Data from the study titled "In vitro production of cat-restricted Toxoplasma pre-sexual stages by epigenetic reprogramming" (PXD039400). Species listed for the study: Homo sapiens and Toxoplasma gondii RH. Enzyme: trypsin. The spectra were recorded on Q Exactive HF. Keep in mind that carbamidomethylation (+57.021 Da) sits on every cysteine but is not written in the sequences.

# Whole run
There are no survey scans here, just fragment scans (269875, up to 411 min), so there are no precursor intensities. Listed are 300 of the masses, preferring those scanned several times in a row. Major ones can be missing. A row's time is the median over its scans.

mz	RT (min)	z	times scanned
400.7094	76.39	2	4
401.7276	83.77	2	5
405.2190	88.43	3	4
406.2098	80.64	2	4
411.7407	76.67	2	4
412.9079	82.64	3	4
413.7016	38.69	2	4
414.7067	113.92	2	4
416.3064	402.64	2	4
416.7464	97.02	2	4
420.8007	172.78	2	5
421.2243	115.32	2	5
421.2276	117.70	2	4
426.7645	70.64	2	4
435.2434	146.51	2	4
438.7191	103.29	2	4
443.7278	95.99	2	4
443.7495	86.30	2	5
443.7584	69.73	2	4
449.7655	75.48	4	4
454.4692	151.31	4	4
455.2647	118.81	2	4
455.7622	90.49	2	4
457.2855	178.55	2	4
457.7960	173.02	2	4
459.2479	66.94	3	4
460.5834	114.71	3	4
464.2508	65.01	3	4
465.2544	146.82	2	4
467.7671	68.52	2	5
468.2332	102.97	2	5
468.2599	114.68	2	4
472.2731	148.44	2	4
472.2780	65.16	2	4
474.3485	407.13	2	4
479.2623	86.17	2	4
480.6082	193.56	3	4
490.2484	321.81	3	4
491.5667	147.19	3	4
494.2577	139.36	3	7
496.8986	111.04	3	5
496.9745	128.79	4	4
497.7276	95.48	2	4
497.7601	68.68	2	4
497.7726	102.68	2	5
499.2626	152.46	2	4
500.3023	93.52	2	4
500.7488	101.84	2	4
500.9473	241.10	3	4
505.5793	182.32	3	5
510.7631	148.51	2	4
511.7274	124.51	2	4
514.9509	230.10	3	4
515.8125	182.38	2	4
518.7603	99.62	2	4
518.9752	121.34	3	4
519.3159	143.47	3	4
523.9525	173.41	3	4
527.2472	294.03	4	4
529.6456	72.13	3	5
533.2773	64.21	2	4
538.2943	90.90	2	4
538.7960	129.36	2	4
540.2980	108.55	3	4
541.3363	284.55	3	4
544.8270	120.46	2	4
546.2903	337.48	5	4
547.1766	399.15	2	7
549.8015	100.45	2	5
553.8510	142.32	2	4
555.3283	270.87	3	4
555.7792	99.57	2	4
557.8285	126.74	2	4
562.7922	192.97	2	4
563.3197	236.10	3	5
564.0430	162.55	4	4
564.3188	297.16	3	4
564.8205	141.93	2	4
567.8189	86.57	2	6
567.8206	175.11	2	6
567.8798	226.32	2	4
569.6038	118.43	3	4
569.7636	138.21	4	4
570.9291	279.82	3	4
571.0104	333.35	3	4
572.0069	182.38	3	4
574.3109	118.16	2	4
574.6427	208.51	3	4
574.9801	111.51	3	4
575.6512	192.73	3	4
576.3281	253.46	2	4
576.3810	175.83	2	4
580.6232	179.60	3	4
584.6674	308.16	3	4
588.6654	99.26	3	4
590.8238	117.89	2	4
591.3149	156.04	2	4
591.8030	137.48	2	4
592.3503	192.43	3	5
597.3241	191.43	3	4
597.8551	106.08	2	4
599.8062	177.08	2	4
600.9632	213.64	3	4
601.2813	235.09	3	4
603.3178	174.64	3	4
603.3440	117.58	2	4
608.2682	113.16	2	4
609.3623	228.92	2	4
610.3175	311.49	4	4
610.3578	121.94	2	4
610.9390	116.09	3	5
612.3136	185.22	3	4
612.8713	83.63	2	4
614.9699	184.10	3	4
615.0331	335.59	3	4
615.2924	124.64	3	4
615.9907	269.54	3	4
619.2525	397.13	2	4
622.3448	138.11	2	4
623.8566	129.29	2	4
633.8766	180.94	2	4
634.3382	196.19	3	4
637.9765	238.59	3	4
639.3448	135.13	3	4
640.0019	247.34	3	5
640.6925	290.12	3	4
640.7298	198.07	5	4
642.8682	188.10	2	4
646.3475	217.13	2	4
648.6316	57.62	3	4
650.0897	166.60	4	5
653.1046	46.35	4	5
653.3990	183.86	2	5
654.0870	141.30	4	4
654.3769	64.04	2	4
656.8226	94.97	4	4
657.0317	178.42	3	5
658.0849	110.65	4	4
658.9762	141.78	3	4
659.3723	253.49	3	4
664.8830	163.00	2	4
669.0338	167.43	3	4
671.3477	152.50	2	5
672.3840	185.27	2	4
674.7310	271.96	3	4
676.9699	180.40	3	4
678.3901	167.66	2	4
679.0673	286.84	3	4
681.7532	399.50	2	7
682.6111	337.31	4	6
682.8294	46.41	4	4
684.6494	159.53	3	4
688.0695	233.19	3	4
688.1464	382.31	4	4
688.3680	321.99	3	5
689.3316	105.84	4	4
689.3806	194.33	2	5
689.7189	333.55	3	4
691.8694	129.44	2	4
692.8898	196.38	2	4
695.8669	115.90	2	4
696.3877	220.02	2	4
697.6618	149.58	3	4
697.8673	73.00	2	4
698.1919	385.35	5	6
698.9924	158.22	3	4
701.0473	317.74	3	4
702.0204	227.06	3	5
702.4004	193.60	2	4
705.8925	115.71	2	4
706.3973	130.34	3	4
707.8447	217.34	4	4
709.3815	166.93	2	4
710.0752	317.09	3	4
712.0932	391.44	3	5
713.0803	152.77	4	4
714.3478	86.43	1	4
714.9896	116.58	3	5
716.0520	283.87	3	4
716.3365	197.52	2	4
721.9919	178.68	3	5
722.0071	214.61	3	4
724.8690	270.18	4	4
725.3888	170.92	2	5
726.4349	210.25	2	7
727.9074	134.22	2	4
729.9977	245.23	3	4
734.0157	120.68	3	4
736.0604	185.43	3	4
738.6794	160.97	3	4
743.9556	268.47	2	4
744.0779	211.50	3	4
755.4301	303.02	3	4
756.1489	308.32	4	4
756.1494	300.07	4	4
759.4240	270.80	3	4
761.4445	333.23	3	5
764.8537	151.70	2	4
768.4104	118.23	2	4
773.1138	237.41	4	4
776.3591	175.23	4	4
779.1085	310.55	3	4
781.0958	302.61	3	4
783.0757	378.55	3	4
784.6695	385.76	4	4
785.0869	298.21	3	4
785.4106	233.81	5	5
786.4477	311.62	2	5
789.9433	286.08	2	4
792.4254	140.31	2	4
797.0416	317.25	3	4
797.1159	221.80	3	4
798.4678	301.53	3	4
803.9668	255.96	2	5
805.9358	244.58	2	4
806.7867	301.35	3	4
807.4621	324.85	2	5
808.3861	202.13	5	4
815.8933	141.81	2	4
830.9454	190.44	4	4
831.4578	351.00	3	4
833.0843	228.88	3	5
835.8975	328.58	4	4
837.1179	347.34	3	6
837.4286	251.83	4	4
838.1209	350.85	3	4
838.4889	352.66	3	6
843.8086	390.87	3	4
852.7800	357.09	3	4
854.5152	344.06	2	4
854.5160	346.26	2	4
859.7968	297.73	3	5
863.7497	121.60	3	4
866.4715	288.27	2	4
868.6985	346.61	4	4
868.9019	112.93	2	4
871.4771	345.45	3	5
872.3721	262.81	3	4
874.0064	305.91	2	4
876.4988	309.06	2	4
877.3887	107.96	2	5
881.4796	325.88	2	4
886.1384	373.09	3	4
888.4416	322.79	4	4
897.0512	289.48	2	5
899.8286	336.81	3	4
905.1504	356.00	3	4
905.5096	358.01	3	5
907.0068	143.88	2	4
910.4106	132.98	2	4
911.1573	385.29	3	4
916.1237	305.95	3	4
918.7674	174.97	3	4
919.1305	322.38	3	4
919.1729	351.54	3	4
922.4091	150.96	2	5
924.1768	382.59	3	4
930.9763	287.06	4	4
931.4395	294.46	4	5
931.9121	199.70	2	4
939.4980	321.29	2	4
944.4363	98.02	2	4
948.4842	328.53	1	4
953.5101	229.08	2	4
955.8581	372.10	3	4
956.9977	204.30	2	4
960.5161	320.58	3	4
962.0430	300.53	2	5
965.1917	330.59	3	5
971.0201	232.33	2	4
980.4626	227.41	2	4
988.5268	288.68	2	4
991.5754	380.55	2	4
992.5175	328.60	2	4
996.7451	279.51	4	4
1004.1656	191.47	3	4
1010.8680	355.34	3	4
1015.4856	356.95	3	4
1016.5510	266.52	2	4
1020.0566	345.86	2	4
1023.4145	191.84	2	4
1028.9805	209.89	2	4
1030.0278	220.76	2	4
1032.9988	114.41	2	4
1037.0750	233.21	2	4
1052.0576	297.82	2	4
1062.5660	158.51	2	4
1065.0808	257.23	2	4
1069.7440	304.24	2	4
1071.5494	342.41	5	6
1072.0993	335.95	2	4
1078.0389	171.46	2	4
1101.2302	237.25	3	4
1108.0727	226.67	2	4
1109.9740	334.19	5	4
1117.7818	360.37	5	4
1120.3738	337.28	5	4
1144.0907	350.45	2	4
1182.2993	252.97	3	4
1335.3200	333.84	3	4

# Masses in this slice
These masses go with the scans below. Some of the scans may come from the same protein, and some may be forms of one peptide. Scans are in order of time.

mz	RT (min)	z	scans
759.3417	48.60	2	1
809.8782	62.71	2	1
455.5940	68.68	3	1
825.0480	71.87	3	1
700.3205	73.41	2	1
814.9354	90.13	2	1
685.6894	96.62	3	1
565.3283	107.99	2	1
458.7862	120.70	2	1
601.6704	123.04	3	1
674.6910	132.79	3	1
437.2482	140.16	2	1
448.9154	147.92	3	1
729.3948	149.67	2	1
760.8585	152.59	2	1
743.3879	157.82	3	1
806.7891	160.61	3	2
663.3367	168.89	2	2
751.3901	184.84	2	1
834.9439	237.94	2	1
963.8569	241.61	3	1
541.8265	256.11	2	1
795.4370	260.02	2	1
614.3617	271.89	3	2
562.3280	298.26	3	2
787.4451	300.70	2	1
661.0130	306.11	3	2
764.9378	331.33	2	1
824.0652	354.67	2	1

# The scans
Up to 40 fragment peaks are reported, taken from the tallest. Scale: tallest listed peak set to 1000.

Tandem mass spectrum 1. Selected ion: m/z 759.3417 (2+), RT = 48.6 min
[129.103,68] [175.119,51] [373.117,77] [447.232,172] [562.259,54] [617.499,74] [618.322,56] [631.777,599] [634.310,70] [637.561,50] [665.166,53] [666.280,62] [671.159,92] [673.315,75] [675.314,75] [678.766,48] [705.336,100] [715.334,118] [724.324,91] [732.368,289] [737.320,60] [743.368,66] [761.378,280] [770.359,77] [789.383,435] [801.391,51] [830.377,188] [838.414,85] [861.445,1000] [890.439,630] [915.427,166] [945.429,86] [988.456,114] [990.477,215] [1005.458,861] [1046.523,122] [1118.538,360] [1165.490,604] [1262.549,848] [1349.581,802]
Labelled peaks: y(1) +R (175.12), y(5) (447.23), y(6) +D (562.26), y(8) +GL (732.37), y(9) +G (789.38), y(10) +T (890.44), y(11) +D (1005.46), y(12) +C (1165.49), y(13) +P (1262.55), y(13)++ (631.78), y(14) +S (1349.58), y(8)-NH3 (715.33), y(14)-H2O++ (666.28), PCD internal (373.12)
Suggested sequence: APSPCDTGGLDTGGGR [0.99]

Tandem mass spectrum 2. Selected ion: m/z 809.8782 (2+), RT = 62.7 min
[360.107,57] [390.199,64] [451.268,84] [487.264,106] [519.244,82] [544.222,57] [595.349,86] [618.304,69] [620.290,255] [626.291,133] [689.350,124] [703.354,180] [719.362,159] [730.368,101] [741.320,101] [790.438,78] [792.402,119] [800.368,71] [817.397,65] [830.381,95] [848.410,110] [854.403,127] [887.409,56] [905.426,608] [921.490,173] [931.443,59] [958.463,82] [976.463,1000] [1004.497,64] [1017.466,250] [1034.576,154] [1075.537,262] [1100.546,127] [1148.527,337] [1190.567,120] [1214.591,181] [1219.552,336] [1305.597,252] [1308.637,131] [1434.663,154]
Labelled peaks: y(3) +QDK (390.20), y(4) +E (519.24), y(5) +T (620.29), y(6) +V (719.36), y(7) +E (848.41), y(8) +G (905.43), y(9) +A (976.46), y(10) +V (1075.54), y(11) +D (1190.57), y(12) +D (1305.60), b(5) (544.22), y(7)-H2O (830.38), y(8)-H2O (887.41), y(9)-H2O (958.46), EDD internal (360.11)
Suggested sequence: ALEDDVAGEVTEQDK [0.99]

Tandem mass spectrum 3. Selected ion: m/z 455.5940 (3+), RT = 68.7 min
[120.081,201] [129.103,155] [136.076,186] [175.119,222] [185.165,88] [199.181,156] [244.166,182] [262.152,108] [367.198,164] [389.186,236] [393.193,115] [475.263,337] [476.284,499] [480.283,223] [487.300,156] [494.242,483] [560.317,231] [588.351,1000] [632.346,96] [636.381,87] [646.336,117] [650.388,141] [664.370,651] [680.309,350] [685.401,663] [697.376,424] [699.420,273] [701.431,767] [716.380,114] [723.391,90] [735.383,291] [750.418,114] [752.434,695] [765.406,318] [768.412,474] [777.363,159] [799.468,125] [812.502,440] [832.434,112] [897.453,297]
Labelled peaks: y(1) +R (175.12), y(5) (560.32), y(6) +H (697.38), y(7) +A (768.41), y(8) +E (897.45), b(7)-H2O (650.39), a(2) (199.18)
Suggested sequence: LIGALEAHTNGLR [0.90]
Likely co-fragmented peptide: KDHQGNPPLPAGLTMSR, 4+, precursor 455.49. Ions: y(2) (262.15), y(3) (393.19), y(4) (494.24), b(6) (680.31), y(7) (735.38), b(7) (777.36), y(8) (832.43)

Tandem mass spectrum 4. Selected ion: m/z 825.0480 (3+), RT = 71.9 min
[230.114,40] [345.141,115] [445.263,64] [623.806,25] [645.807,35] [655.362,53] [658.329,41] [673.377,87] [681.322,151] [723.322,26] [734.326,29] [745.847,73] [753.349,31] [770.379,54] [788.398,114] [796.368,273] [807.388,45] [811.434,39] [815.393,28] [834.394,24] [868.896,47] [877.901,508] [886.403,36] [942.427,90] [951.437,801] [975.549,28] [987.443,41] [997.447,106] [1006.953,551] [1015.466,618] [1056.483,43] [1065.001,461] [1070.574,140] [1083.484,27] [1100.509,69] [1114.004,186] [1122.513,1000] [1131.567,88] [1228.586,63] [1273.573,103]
Labelled peaks: y(3) +NRR (445.26), y(5) +LD (673.38), y(6) +D (788.40), y(11)++ (645.81), y(12)++ +A (681.32), y(13)++ +E (745.85), y(14)++ +T (796.37), y(15)++ +Y (877.90), y(16)++ +F (951.44), y(17)++ +Q (1015.47), y(18)++ +V (1065.00), y(19)++ +D (1122.51), b(2) +TQ (230.11), b(3) +D (345.14), y(5)-H2O (655.36), y(7)-NH3 (886.40), y(8)-NH3 (987.44), y(11)-NH3 (1273.57), y(15)-H2O++ (868.90), y(16)-H2O++ (942.43), y(17)-NH3++ (1006.95), y(18)-NH3++ (1056.48), y(19)-NH3++ (1114.00)
Suggested sequence: TQDVQFYTEAGTQTDDLDNRR [0.99]

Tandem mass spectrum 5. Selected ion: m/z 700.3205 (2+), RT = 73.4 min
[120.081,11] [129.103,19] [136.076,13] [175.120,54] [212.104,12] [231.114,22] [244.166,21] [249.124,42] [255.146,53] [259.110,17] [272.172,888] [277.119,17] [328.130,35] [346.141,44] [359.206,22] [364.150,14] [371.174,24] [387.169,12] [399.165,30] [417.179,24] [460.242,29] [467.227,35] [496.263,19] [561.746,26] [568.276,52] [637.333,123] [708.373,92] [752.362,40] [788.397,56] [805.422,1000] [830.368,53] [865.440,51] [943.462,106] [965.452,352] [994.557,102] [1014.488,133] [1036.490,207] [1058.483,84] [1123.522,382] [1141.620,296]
Labelled peaks: y(1) +R (175.12), y(3) +YE (467.23), y(5) +GL (637.33), y(6) +A (708.37), y(7) +P (805.42), y(8) +C (965.45), y(9) +A (1036.49), y(10) +S (1123.52), b(2) +EF (277.12), b(3) +S (364.15), y(7)-NH3 (788.40), b(2)-H2O (259.11), b(3)-H2O (346.14), b(4)-H2O (417.18), a(2) (249.12), F immonium (120.08), Y immonium (136.08)
Suggested sequence: EFSACPAGLYER [0.99]

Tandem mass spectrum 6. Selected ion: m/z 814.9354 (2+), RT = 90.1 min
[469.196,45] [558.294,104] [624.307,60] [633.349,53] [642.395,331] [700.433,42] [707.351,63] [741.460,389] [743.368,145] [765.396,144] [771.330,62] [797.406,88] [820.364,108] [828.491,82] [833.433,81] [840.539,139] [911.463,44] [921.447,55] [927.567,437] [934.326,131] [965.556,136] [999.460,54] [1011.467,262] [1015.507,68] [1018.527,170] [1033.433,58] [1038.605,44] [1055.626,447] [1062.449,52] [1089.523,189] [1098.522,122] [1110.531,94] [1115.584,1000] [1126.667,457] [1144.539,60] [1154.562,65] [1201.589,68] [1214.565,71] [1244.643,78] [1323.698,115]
Labelled peaks: y(6) (642.40), y(7) +V (741.46), y(8) +V (840.54), y(9) +S (927.57), y(10) +Q (1055.63), y(11) +A (1126.67), y(10)-NH3 (1038.61), b(8)-H2O (771.33)
Suggested sequence: STADQAQSVVGPSILR [0.90]

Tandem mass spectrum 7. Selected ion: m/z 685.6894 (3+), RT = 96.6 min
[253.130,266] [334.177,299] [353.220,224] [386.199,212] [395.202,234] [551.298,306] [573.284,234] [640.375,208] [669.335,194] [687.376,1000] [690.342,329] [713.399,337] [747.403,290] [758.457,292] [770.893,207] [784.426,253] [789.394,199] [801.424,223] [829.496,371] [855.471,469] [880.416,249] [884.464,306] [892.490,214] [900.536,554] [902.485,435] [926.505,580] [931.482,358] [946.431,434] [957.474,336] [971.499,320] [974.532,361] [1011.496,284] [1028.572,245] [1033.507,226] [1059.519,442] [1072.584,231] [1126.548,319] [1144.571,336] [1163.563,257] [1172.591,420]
Labelled peaks: y(9) (974.53), y(18)++ (971.50), y(10)-NH3 (1028.57)
Suggested sequence: LELSHDVTDAGNILGVVM(ox)R [0.30] / something else [0.70]

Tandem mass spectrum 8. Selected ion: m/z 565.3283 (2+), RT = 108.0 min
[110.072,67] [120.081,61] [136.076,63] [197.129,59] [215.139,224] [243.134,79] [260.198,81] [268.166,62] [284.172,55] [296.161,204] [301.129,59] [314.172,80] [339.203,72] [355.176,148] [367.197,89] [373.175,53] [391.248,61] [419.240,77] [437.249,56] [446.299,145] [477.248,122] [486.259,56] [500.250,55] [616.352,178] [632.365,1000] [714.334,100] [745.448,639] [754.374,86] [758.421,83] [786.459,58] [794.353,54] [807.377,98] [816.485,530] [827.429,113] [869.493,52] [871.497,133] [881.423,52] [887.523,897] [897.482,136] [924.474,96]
Labelled peaks: y(2) +LK (260.20), y(4) +SV (446.30), y(6) +GE (632.37), y(7) +I (745.45), y(8) +A (816.49), y(9) +A (887.52), b(2) +EL (243.13), b(3) +A (314.17), b(3)-H2O (296.16), b(4)-H2O (367.20), a(2) (215.14), GESV internal (373.18)
Suggested sequence: ELAAIGESVLK [0.99]

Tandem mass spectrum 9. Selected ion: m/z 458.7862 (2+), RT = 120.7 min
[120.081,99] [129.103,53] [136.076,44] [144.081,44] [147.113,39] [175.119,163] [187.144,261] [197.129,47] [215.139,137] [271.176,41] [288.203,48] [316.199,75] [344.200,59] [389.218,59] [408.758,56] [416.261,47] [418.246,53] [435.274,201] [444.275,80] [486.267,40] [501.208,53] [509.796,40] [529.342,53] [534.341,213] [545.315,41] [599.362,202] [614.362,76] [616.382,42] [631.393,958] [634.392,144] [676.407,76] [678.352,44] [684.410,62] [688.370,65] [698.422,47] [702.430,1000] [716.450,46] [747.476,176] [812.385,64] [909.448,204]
Labelled peaks: y(1) +R (175.12), y(2) +L (288.20), y(3) +F (435.27), y(4) +V (534.34), y(5) +P (631.39), y(5)++ (316.20), y(6) +A (702.43), b(2) +TL (215.14), y(2)-NH3 (271.18), y(3)-NH3 (418.25), y(5)-NH3 (614.36), b(2)-H2O (197.13), a(2) (187.14), F immonium (120.08)
Suggested sequence: TLAPVFLR [0.99]

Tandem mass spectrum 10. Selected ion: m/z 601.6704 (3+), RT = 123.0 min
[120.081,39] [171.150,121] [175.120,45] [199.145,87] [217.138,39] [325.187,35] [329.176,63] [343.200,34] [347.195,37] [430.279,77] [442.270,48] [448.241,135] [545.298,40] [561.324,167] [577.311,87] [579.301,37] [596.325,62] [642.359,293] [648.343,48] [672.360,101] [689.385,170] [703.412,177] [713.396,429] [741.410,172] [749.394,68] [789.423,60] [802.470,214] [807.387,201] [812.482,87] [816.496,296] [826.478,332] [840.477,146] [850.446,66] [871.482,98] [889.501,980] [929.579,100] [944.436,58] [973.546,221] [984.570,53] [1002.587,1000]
Labelled peaks: y(1) +R (175.12), y(5) (577.31), y(6) +A (648.34), y(7) +T (749.39), y(8) +T (850.45), b(7) (741.41), b(8) +V (840.48), b(13)++ (642.36), a(8) (812.48), F immonium (120.08)
Suggested sequence: GYRPAPVVLTTAGFPTR [0.90]
Likely co-fragmented peptide: VVISLQLTAEK, 2+, precursor 600.87. Ions: b(2) (199.15), y(3) (347.20), y(4) (448.24), y(5) (561.32), y(6) (689.39), y(7) (802.47), y(8) (889.50), y(9) (1002.59)

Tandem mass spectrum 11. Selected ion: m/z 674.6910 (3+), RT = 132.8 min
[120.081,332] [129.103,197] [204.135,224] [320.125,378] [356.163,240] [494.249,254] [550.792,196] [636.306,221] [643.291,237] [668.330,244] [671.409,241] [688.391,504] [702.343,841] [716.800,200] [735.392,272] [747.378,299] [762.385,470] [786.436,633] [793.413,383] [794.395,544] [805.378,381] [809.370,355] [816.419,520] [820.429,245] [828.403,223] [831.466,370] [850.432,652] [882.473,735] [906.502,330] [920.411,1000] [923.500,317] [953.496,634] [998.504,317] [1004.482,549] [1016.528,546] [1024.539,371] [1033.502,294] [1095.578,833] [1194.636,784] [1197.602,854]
Labelled peaks: y(6) (688.39), y(8) +GH (882.47), y(9) +A (953.50), y(10) +A (1024.54), y(11) +A (1095.58), y(12) +V (1194.64), b(8) (828.40), b(10) +VA (998.50), b(13) +AAG (1197.60), y(1)-H2O (129.10), y(16)-NH3++ (816.42), y(18)-H2O++ (923.50), b(4)-H2O (356.16), F immonium (120.08)
Suggested sequence: TGNTVAHFVAAAGHVEALEK [0.90]

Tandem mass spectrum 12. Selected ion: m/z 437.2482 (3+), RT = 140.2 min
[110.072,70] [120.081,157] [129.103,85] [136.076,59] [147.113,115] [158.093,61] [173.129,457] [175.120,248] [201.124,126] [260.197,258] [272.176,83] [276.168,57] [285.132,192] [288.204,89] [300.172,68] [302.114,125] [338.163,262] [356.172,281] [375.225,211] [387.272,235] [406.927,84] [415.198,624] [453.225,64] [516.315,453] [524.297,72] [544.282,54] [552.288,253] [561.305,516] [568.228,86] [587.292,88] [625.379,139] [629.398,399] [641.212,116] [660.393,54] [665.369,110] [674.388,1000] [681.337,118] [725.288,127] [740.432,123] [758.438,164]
Labelled peaks: y(1) +R (175.12), y(2) +L (288.20), y(3) +V (387.27), y(4) +E (516.32), y(5) +L (629.40), y(6) +E (758.44), b(2) +HF (285.13), b(3) +A (356.17), b(4) +P (453.23), b(5) +V (552.29), b(6) +E (681.34), y(1)-NH3 (158.09), y(6)-H2O (740.43), b(3)-H2O (338.16), a(5) (524.30), H immonium (110.07), F immonium (120.08)
Suggested sequence: HFAPVELEVLR [0.99]

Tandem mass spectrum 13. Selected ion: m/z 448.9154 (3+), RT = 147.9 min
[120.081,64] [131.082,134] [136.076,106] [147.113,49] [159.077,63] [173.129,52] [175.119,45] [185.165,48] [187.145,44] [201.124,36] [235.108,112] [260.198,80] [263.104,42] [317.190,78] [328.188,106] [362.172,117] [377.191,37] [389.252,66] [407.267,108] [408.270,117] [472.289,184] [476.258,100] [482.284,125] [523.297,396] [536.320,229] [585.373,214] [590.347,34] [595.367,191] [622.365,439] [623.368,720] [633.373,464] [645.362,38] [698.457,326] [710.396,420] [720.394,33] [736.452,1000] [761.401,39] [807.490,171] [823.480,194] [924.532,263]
Labelled peaks: y(1) +R (175.12), y(4) +GHL (482.28), y(5) +L (595.37), y(6) +D (710.40), y(7) +L (823.48), y(8) +T (924.53), Y immonium (136.08)
Suggested sequence: GSYITLDLGHLR [0.99]

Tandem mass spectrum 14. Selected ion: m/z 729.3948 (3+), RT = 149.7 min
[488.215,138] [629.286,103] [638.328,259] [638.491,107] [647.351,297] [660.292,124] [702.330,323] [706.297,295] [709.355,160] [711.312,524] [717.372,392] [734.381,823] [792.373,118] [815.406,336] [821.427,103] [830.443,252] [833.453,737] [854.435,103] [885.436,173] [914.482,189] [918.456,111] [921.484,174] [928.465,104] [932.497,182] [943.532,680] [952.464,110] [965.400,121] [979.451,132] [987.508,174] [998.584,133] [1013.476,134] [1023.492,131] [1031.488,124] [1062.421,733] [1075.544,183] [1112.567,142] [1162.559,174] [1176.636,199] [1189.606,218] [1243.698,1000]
Labelled peaks: y(6) (702.33), y(7) +L (815.41), y(8) +V (914.48), b(7) (717.37), b(8) +L (830.44), b(9) +L (943.53), y(6)-CH4SO (638.33), y(12)-CH4SO (1176.64)
Suggested sequence: HPSQAPVLLPASAVLPEM(ox)GPR as its M+3 isotope [0.65] / something else [0.35]

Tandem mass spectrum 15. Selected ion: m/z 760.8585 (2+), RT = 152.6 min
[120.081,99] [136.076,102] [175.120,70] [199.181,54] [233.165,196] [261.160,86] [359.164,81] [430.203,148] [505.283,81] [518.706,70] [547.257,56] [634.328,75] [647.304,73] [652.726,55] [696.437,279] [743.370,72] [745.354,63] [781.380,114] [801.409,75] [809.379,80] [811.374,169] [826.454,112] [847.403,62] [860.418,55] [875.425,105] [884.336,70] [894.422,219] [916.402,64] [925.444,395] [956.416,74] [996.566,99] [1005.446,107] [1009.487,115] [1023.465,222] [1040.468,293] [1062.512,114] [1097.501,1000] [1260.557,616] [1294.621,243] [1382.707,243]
Labelled peaks: y(4) (505.28), y(5) +E (634.33), y(6) +F (781.38), y(8) +GS (925.44), y(9) +D (1040.47), y(10) +G (1097.50), y(11) +Y (1260.56), b(2) +LF (261.16), y(9)-NH3 (1023.47), a(2) (233.17), F immonium (120.08), Y immonium (136.08)
Suggested sequence: LFYGDGSFEQMVK [0.99]

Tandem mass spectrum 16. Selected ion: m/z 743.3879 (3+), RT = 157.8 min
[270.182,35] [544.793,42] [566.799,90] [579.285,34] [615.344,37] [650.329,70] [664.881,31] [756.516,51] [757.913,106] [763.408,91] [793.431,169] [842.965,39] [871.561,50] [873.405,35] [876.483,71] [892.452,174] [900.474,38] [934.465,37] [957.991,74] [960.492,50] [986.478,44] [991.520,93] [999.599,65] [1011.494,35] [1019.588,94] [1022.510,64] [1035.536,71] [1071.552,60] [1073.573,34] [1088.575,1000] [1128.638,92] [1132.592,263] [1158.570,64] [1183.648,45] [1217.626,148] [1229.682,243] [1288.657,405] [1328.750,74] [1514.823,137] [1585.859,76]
Against scan 2, the neutral mass is about 609.40 Da heavier. Moved by the same mass: scan 2's y(3) to 999.60 (y(8) here), y(4) to 1128.64 (y(9) here), y(5) to 1229.68 (y(10) here), y(6) to 1328.75 (y(11) here), y(8) to 1514.82 (y(13) here).
Labelled peaks: y(6) (756.52), y(8) +QD (999.60), y(9) +E (1128.64), y(10) +T (1229.68), y(10)++ (615.34), y(11) +V (1328.75), y(11)++ (664.88), y(13) +GE (1514.82), y(13)++ (757.91), y(14) +A (1585.86), y(14)++ (793.43), y(15)++ +V (842.97), y(16)++ +D (900.47), y(17)++ +D (957.99), y(18)++ +E (1022.51)
Suggested sequence: ALEDDVAGEVTEQDKLILNR [0.99]

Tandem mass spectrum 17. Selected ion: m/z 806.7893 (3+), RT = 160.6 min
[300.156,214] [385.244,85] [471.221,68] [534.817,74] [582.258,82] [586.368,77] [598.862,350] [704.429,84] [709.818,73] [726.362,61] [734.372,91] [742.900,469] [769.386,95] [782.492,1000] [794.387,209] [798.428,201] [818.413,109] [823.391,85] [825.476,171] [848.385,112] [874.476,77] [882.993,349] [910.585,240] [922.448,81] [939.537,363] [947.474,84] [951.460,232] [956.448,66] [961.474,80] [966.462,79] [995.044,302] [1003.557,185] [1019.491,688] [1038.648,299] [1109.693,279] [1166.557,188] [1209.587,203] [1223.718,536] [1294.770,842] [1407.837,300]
Labelled peaks: y(5) (586.37), y(7) +PV (782.49), y(8) +K (910.59), y(9) +Q (1038.65), y(10) +A (1109.69), y(11) +N (1223.72), y(12) +A (1294.77), y(13) +L (1407.84), y(13)++ (704.43), y(15)++ +NQ (825.48), y(16)++ +D (882.99), y(17)++ +I (939.54), y(18)++ +Q (1003.56), b(3) +LAD (300.16), y(16)-NH3++ (874.48), y(18)-NH3++ (995.04), QIDN internal (471.22)
Suggested sequence: LADIQIDNQLANAQKPVLLANR [0.99]

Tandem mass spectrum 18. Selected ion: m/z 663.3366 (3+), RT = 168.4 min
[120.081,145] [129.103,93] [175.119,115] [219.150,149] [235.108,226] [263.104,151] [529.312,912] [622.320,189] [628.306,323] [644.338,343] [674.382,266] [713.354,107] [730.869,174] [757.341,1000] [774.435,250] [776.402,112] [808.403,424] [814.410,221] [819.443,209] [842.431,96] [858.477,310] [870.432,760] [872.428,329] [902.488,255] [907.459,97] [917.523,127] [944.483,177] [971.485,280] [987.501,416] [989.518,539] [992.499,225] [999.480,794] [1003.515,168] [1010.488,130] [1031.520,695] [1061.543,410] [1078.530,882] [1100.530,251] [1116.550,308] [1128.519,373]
Labelled peaks: y(1) +R (175.12), y(4) +PEK (529.31), y(5) +D (644.34), y(7) +TL (858.48), y(8) +E (987.50), y(9) +E (1116.55), b(5) (628.31), b(6) +E (757.34), b(7) +L (870.43), b(8) +E (999.48), b(9) +E (1128.52), a(8) (971.49), a(9) (1100.53)
Suggested sequence: NRLEDELEETLDPEKR as its M+2 isotope [0.99]

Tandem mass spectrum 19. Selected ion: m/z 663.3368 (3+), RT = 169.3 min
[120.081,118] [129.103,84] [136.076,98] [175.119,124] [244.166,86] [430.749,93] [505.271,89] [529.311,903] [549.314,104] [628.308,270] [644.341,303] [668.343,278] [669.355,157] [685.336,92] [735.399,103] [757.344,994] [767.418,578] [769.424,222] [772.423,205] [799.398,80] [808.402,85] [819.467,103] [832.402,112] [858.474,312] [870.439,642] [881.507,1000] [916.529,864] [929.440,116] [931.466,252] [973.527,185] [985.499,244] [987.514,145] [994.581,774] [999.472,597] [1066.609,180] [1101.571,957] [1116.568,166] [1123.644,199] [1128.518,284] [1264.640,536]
Labelled peaks: y(1) +R (175.12), y(4) +PEK (529.31), y(5) +D (644.34), y(7) +TL (858.47), y(8) +E (987.51), y(9) +E (1116.57), b(5) (628.31), b(6) +E (757.34), b(7) +L (870.44), b(8) +E (999.47), b(9) +E (1128.52)
Suggested sequence: NRLEDELEETLDPEKR as its M+2 isotope [0.99]

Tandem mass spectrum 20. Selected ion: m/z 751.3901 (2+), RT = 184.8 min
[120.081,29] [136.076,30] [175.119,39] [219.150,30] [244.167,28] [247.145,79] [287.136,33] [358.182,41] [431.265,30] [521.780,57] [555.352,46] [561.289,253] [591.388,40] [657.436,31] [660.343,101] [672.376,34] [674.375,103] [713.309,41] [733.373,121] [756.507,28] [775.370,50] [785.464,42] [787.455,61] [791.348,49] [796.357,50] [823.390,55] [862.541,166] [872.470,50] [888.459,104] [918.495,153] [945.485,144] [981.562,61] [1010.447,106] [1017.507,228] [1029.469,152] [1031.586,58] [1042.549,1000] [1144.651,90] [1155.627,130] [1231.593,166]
Labelled peaks: y(1) +R (175.12), y(5) (660.34), y(6) +D (775.37), y(7) +L (888.46), y(8) +E (1017.51), y(10) +DV (1231.59)
Suggested sequence: GLVDVELDTTPWR as its M+1 isotope [0.99]

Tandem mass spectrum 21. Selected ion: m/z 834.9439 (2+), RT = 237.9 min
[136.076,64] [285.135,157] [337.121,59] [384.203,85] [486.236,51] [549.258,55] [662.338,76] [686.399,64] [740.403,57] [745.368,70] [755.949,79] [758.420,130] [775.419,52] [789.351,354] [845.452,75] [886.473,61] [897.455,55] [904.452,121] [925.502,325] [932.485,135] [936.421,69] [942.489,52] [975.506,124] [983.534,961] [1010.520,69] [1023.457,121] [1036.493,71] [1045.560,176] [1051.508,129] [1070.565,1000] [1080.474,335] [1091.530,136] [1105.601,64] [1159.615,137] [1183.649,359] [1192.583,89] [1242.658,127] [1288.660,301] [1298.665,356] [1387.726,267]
Labelled peaks: y(6) (686.40), y(8) +AE (886.47), y(9) +P (983.53), y(10) +S (1070.57), y(11) +I (1183.65), y(12) +D (1298.67), b(4) (486.24)
Suggested sequence: LAWDISPAEIGPFPR [0.90]

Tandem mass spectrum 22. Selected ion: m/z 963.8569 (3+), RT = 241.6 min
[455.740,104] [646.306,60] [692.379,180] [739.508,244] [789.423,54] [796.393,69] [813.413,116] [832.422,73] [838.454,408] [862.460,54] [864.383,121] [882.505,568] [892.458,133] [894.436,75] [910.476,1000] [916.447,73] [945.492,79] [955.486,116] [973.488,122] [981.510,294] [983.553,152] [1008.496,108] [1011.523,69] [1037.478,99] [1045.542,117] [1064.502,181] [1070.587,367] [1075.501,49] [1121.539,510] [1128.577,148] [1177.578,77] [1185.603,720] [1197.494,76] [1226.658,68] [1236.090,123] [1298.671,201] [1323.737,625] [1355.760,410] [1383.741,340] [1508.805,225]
Labelled peaks: y(8) (882.51), y(9) +T (983.55), y(10) +S (1070.59), y(13) +PGV (1323.74), y(17)++ (838.45), b(9) (1045.54)
Suggested sequence: IAWIASQQFPAPPSAPGVSTPASPLELR as its M+1 isotope [0.90]

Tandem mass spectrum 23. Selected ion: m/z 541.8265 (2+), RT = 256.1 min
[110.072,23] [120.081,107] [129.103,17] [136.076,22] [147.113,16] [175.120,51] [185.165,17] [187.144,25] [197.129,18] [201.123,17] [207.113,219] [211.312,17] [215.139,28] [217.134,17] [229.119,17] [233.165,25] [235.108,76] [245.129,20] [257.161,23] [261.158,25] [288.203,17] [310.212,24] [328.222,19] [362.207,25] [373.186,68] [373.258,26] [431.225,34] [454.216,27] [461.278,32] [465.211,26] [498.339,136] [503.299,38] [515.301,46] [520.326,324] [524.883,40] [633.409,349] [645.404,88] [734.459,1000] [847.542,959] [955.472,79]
Labelled peaks: y(1) +R (175.12), y(3) +VV (373.26), y(4) +F (520.33), y(5) +I (633.41), y(6) +T (734.46), y(7) +L (847.54), b(2) +SF (235.11), y(2)-NH3 (257.16), y(4)-NH3 (503.30), b(4)-H2O (431.23), a(2) (207.11), LT-CO internal (187.14), LT-H2O internal (197.13), LT internal (215.14), FL-CO internal (233.17), FL internal (261.16), LTI-H2O internal (310.21), LTI internal (328.22), FLT internal (362.21), TIFV internal (461.28), F immonium (120.08)
Suggested sequence: SFLTIFVVR as its M+1 isotope [0.99]

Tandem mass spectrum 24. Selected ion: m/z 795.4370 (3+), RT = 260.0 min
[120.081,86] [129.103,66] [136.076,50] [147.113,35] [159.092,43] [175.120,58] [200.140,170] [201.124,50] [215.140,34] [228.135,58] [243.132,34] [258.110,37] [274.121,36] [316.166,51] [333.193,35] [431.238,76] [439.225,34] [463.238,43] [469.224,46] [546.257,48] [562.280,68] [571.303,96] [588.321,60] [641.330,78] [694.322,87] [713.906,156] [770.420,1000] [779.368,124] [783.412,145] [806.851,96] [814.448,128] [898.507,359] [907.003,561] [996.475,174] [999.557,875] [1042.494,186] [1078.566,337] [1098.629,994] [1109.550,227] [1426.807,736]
Labelled peaks: y(1) +R (175.12), y(4) +GAQ (431.24), y(7) +PIE (770.42), y(8) +K (898.51), y(9) +T (999.56), y(10) +V (1098.63), y(13) +TNI (1426.81), y(13)++ (713.91), y(16)++ +WSL (907.00), b(2) +NI (228.14), a(2) (200.14), SL internal (201.12), LT internal (215.14), EGA internal (258.11), WS internal (274.12), W immonium (159.09)
Suggested sequence: NIGEGVWSLTNIVTKPIEGAQR as its M+2 isotope [0.90]

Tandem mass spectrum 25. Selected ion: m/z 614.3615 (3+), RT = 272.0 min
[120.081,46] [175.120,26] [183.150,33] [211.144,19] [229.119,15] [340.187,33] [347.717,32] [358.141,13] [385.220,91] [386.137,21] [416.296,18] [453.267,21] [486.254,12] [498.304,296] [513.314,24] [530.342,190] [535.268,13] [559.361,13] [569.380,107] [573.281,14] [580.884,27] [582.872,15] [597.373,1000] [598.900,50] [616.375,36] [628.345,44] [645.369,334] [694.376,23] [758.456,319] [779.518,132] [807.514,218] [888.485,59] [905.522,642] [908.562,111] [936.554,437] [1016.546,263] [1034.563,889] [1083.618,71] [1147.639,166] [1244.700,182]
Labelled peaks: y(1) +R (175.12), y(3) +LK (416.30), y(4) +N (530.34), y(5) +D (645.37), y(6) +L (758.46), y(7) +F (905.52), y(7)++ (453.27), y(8) +E (1034.56), y(9) +I (1147.64), y(10) +P (1244.70), b(3) +RID (385.22), b(4) +L (498.30), b(5) +V (597.37), b(6)++ +P (347.72), b(7) +I (807.51), b(8) +E (936.55), b(9) +F (1083.62), y(4)-NH3 (513.31), y(5)-NH3 (628.35), y(7)-NH3 (888.49), y(8)-H2O (1016.55), a(5) (569.38), a(7) (779.52), a(8) (908.56), PI-CO internal (183.15), PI internal (211.14), ID internal (229.12), PIE internal (340.19), F immonium (120.08)
Suggested sequence: RIDLVPIEFLDNLKR [0.99]

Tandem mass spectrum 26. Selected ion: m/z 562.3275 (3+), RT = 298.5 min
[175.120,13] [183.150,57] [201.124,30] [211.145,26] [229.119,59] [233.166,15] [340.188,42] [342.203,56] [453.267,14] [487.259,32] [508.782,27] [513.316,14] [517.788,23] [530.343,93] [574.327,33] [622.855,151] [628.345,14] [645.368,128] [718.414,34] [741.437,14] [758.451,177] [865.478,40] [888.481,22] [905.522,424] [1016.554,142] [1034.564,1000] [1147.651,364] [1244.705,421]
Relative to scan 25, this peptide measures about 156.10 Da lighter. Shared peaks include that scan's y(4), y(5), y(6), y(7), y(7)++, y(8), y(9) and y(10). Moved by the same mass: that scan's b(3) to 229.12 (b(2) here), b(4) to 342.20 (b(3) here).
Labelled peaks: y(1) +R (175.12), y(4) +NLK (530.34), y(5) +D (645.37), y(6) +L (758.45), y(7) +F (905.52), y(7)++ (453.27), y(8) +E (1034.56), y(8)++ (517.79), y(9) +I (1147.65), y(9)++ (574.33), y(10) +P (1244.71), y(10)++ (622.86), b(2) +ID (229.12), b(3) +L (342.20), y(4)-NH3 (513.32), y(5)-NH3 (628.35), y(8)-H2O (1016.55), y(8)-H2O++ (508.78), a(2) (201.12), PI-CO internal (183.15), PI internal (211.15), PIE internal (340.19), PIEF internal (487.26)
Suggested sequence: IDLVPIEFLDNLKR [0.99]

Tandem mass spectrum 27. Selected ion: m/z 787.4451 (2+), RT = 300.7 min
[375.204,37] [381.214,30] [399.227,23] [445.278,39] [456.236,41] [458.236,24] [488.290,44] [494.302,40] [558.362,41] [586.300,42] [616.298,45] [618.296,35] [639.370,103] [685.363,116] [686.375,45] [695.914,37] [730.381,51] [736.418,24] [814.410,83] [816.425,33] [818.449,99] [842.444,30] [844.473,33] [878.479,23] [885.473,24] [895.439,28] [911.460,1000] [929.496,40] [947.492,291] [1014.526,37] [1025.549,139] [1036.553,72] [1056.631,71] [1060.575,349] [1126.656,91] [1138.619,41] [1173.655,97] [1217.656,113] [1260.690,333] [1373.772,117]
Labelled peaks: y(4) (445.28), y(5) +I (558.36), y(7) +ME (818.45), y(8) +E (947.49), y(9) +L (1060.58), y(10) +L (1173.66), y(11) +S (1260.69), y(12) +L (1373.77), b(4) (399.23), b(8) (885.47), b(9) +E (1014.53), b(4)-H2O (381.21), b(5)-H2O (494.30), b(7)-H2O (736.42)
Suggested sequence: TPLSLLEMEIAQVK as its M+2 isotope [0.99]

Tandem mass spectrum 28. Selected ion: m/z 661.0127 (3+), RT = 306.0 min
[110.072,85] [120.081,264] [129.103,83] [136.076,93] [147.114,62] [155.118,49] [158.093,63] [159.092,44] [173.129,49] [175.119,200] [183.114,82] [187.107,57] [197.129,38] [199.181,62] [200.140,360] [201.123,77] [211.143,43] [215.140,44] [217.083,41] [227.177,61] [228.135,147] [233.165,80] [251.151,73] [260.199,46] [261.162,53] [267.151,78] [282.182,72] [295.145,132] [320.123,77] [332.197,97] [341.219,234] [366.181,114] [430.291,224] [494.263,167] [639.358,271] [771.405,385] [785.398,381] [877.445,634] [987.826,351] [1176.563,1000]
Labelled peaks: y(1) +R (175.12), y(3) +VR (430.29), y(6) +PED (771.41), y(9) +FEE (1176.56), y(12)++ +FFV (785.40), y(14)++ +LA (877.45), b(2) +NL (228.14), b(3) +L (341.22), y(1)-NH3 (158.09), a(2) (200.14), LL-CO internal (199.18), LL internal (227.18), FF-CO internal (267.15), FF internal (295.15), LAF internal (332.20), AFF internal (366.18), F immonium (120.08)
Suggested sequence: NLLAFFVFEEPEDVRR [0.90]

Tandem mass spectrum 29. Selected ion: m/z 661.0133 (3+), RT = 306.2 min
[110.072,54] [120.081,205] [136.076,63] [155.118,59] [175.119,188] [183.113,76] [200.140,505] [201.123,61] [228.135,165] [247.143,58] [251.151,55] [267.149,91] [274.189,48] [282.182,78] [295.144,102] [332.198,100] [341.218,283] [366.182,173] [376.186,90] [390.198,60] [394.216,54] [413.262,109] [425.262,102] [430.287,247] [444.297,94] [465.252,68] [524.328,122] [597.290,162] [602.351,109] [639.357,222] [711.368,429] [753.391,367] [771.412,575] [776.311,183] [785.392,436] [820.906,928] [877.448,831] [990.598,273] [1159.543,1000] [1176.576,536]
The same precursor as scan 28 and at about the same time. Recurring here: scan 28's b(2), b(3), y(1), y(3), y(6), y(9), y(12)++ and y(14)++.
Labelled peaks: y(1) +R (175.12), y(3) +VR (430.29), y(6) +PED (771.41), y(9) +FEE (1176.58), y(12)++ +FFV (785.39), y(13)++ +A (820.91), y(14)++ +L (877.45), b(2) +NL (228.14), b(3) +L (341.22), y(3)-NH3 (413.26), y(6)-H2O (753.39), y(9)-NH3 (1159.54), a(2) (200.14), FV internal (247.14), FF-CO internal (267.15), FF internal (295.14), LAF internal (332.20), AFF internal (366.18), VFE internal (376.19), FFV internal (394.22), AFFV internal (465.25), F immonium (120.08)
Suggested sequence: NLLAFFVFEEPEDVRR [0.90]

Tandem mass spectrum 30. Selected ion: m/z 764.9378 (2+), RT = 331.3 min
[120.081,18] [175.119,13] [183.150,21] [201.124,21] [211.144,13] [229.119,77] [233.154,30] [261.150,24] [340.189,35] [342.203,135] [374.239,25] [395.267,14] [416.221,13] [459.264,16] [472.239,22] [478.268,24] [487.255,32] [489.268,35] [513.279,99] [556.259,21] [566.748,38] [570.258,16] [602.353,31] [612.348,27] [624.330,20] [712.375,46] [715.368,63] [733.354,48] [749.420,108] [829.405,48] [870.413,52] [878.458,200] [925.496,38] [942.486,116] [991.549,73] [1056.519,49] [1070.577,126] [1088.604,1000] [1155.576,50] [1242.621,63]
Compared with scan 26, the neutral mass is about 156.10 Da lighter. Shared peaks include scan 26's b(2) and b(3). Shifted by that mass: that scan's y(4) to 374.24 (y(3) here), y(5) to 489.27 (y(4) here), y(6) to 602.35 (y(5) here), y(7) to 749.42 (y(6) here), y(8) to 878.46 (y(7) here).
Labelled peaks: y(3) +NLK (374.24), y(4) +D (489.27), y(5) +L (602.35), y(6) +F (749.42), y(7) +E (878.46), y(8) +I (991.55), y(9) +P (1088.60), b(2) +ID (229.12), b(3) +L (342.20), y(4)-NH3 (472.24), a(2) (201.12), PI-CO internal (183.15), PI internal (211.14), PIE internal (340.19), PIEF internal (487.26), PIEFLD internal (715.37), F immonium (120.08)
Suggested sequence: IDLVPIEFLDNLK [0.99]

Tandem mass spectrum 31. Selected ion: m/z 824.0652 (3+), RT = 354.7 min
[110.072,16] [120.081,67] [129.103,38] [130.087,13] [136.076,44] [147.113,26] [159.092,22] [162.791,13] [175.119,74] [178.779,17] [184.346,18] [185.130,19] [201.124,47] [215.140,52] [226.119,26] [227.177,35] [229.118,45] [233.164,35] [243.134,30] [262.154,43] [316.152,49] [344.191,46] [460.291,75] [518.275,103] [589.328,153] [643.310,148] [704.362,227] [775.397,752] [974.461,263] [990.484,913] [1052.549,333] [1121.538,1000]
Labelled peaks: y(1) +R (175.12), y(2) +S (262.15), y(4) +VV (460.29), y(5) +E (589.33), y(6) +D (704.36), y(7) +A (775.40), y(9) +NT (990.48), y(10) +M (1121.54), b(2) +LE (243.13), y(3)-NH3 (344.19), a(2) (215.14), IS internal (201.12), DL internal (229.12), ISD internal (316.15), W immonium (159.09)
Suggested sequence: LESAGWSSTISDLMNTADEVVSR as its M+2 isotope [0.90]

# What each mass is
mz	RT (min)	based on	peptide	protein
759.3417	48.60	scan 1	APSPCDTGGLDTGGGR	Amine-terminal region of chorein, A TM vesicle-mediated sorter (V4ZJ80)
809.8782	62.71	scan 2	ALEDDVAGEVTEQDK	FACT complex subunit (A0A125YHC5)
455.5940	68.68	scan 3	LIGALEAHTNGLR	FACT complex subunit (A0A125YHC5)
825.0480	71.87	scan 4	TQDVQFYTEAGTQTDDLDNRR	FACT complex subunit (A0A125YHC5)
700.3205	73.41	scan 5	EFSACPAGLYER	Uncharacterized protein (B9Q1H5)
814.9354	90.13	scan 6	STADQAQSVVGPSILR	Amine-terminal region of chorein, A TM vesicle-mediated sorter (V4ZJ80)
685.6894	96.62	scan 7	LELSHDVTDAGNILGVVM(ox)R (only a guess)	Amine-terminal region of chorein, A TM vesicle-mediated sorter (V4ZJ80), if the peptide is right
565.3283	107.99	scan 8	ELAAIGESVLK	Uncharacterized protein (B9Q1H5)
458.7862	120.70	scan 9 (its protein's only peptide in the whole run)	TLAPVFLR	Transmembrane protein (V4ZBG0) (rests on one peptide)
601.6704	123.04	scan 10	GYRPAPVVLTTAGFPTR	Amine-terminal region of chorein, A TM vesicle-mediated sorter (V4ZJ80)
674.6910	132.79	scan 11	TGNTVAHFVAAAGHVEALEK	Uncharacterized protein (B9Q1H5)
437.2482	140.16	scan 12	HFAPVELEVLR	Amine-terminal region of chorein, A TM vesicle-mediated sorter (V4ZJ80)
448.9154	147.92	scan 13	GSYITLDLGHLR	Amine-terminal region of chorein, A TM vesicle-mediated sorter (V4ZJ80)
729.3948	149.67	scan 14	HPSQAPVLLPASAVLPEM(ox)GPR as its M+3 isotope (uncertain)	Amine-terminal region of chorein, A TM vesicle-mediated sorter (V4ZJ80), if the peptide is right
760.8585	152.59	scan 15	LFYGDGSFEQMVK	Uncharacterized protein (B9Q1H5)
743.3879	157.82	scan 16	ALEDDVAGEVTEQDKLILNR	FACT complex subunit (A0A125YHC5)
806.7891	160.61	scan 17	LADIQIDNQLANAQKPVLLANR	Amine-terminal region of chorein, A TM vesicle-mediated sorter (V4ZJ80)
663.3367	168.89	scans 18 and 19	NRLEDELEETLDPEKR as its M+2 isotope	Uncharacterized protein (B9Q1H5)
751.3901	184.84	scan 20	GLVDVELDTTPWR as its M+1 isotope	Amine-terminal region of chorein, A TM vesicle-mediated sorter (V4ZJ80)
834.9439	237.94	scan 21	LAWDISPAEIGPFPR	Amine-terminal region of chorein, A TM vesicle-mediated sorter (V4ZJ80)
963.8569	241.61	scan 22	IAWIASQQFPAPPSAPGVSTPASPLELR as its M+1 isotope	Uncharacterized protein (B9Q1H5)
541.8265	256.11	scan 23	SFLTIFVVR as its M+1 isotope	Amine-terminal region of chorein, A TM vesicle-mediated sorter (V4ZJ80)
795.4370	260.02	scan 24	NIGEGVWSLTNIVTKPIEGAQR as its M+2 isotope	Amine-terminal region of chorein, A TM vesicle-mediated sorter (V4ZJ80)
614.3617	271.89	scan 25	RIDLVPIEFLDNLKR	FACT complex subunit (A0A125YHC5)
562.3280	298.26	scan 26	IDLVPIEFLDNLKR	FACT complex subunit (A0A125YHC5)
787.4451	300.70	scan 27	TPLSLLEMEIAQVK as its M+2 isotope	Uncharacterized protein (B9Q1H5)
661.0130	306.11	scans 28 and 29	NLLAFFVFEEPEDVRR	Amine-terminal region of chorein, A TM vesicle-mediated sorter (V4ZJ80)
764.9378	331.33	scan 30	IDLVPIEFLDNLK	FACT complex subunit (A0A125YHC5)
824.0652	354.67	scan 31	LESAGWSSTISDLMNTADEVVSR as its M+2 isotope	Amine-terminal region of chorein, A TM vesicle-mediated sorter (V4ZJ80)

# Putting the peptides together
- Scans 1, 6, 10, 12, 13, 17, 20, 21, 23, 24, 28, 29 and 31: 12 peptides of Amine-terminal region of chorein, A TM vesicle-mediated sorter (TGVEG_291180, V4ZJ80, Toxoplasma gondii). These scans cover residues 306-321, 838-853, 1880-1891, 2039-2051, 2074-2090, 3224-3239, 3402-3416, 4264-4286, 4293-4303, 4756-4777, 4797-4805 and 5066-5087 of its 5383 residues. Scans 7 and 14 may belong here too.
- Scans 2, 3, 4, 16, 25, 26 and 30: 7 peptides of FACT complex subunit (BN1205_052330, A0A125YHC5, Toxoplasma gondii). These scans cover residues 790-809, 832-844, 894-914 and 1029-1043 of its 1198 residues.
- Scans 5, 8, 11, 15, 18, 19, 22 and 27: 7 peptides of Uncharacterized protein (BN1205_081180, B9Q1H5, Toxoplasma gondii). These scans cover residues 70-89, 120-149, 177-201, 223-250 and 328-338 of its 477 residues.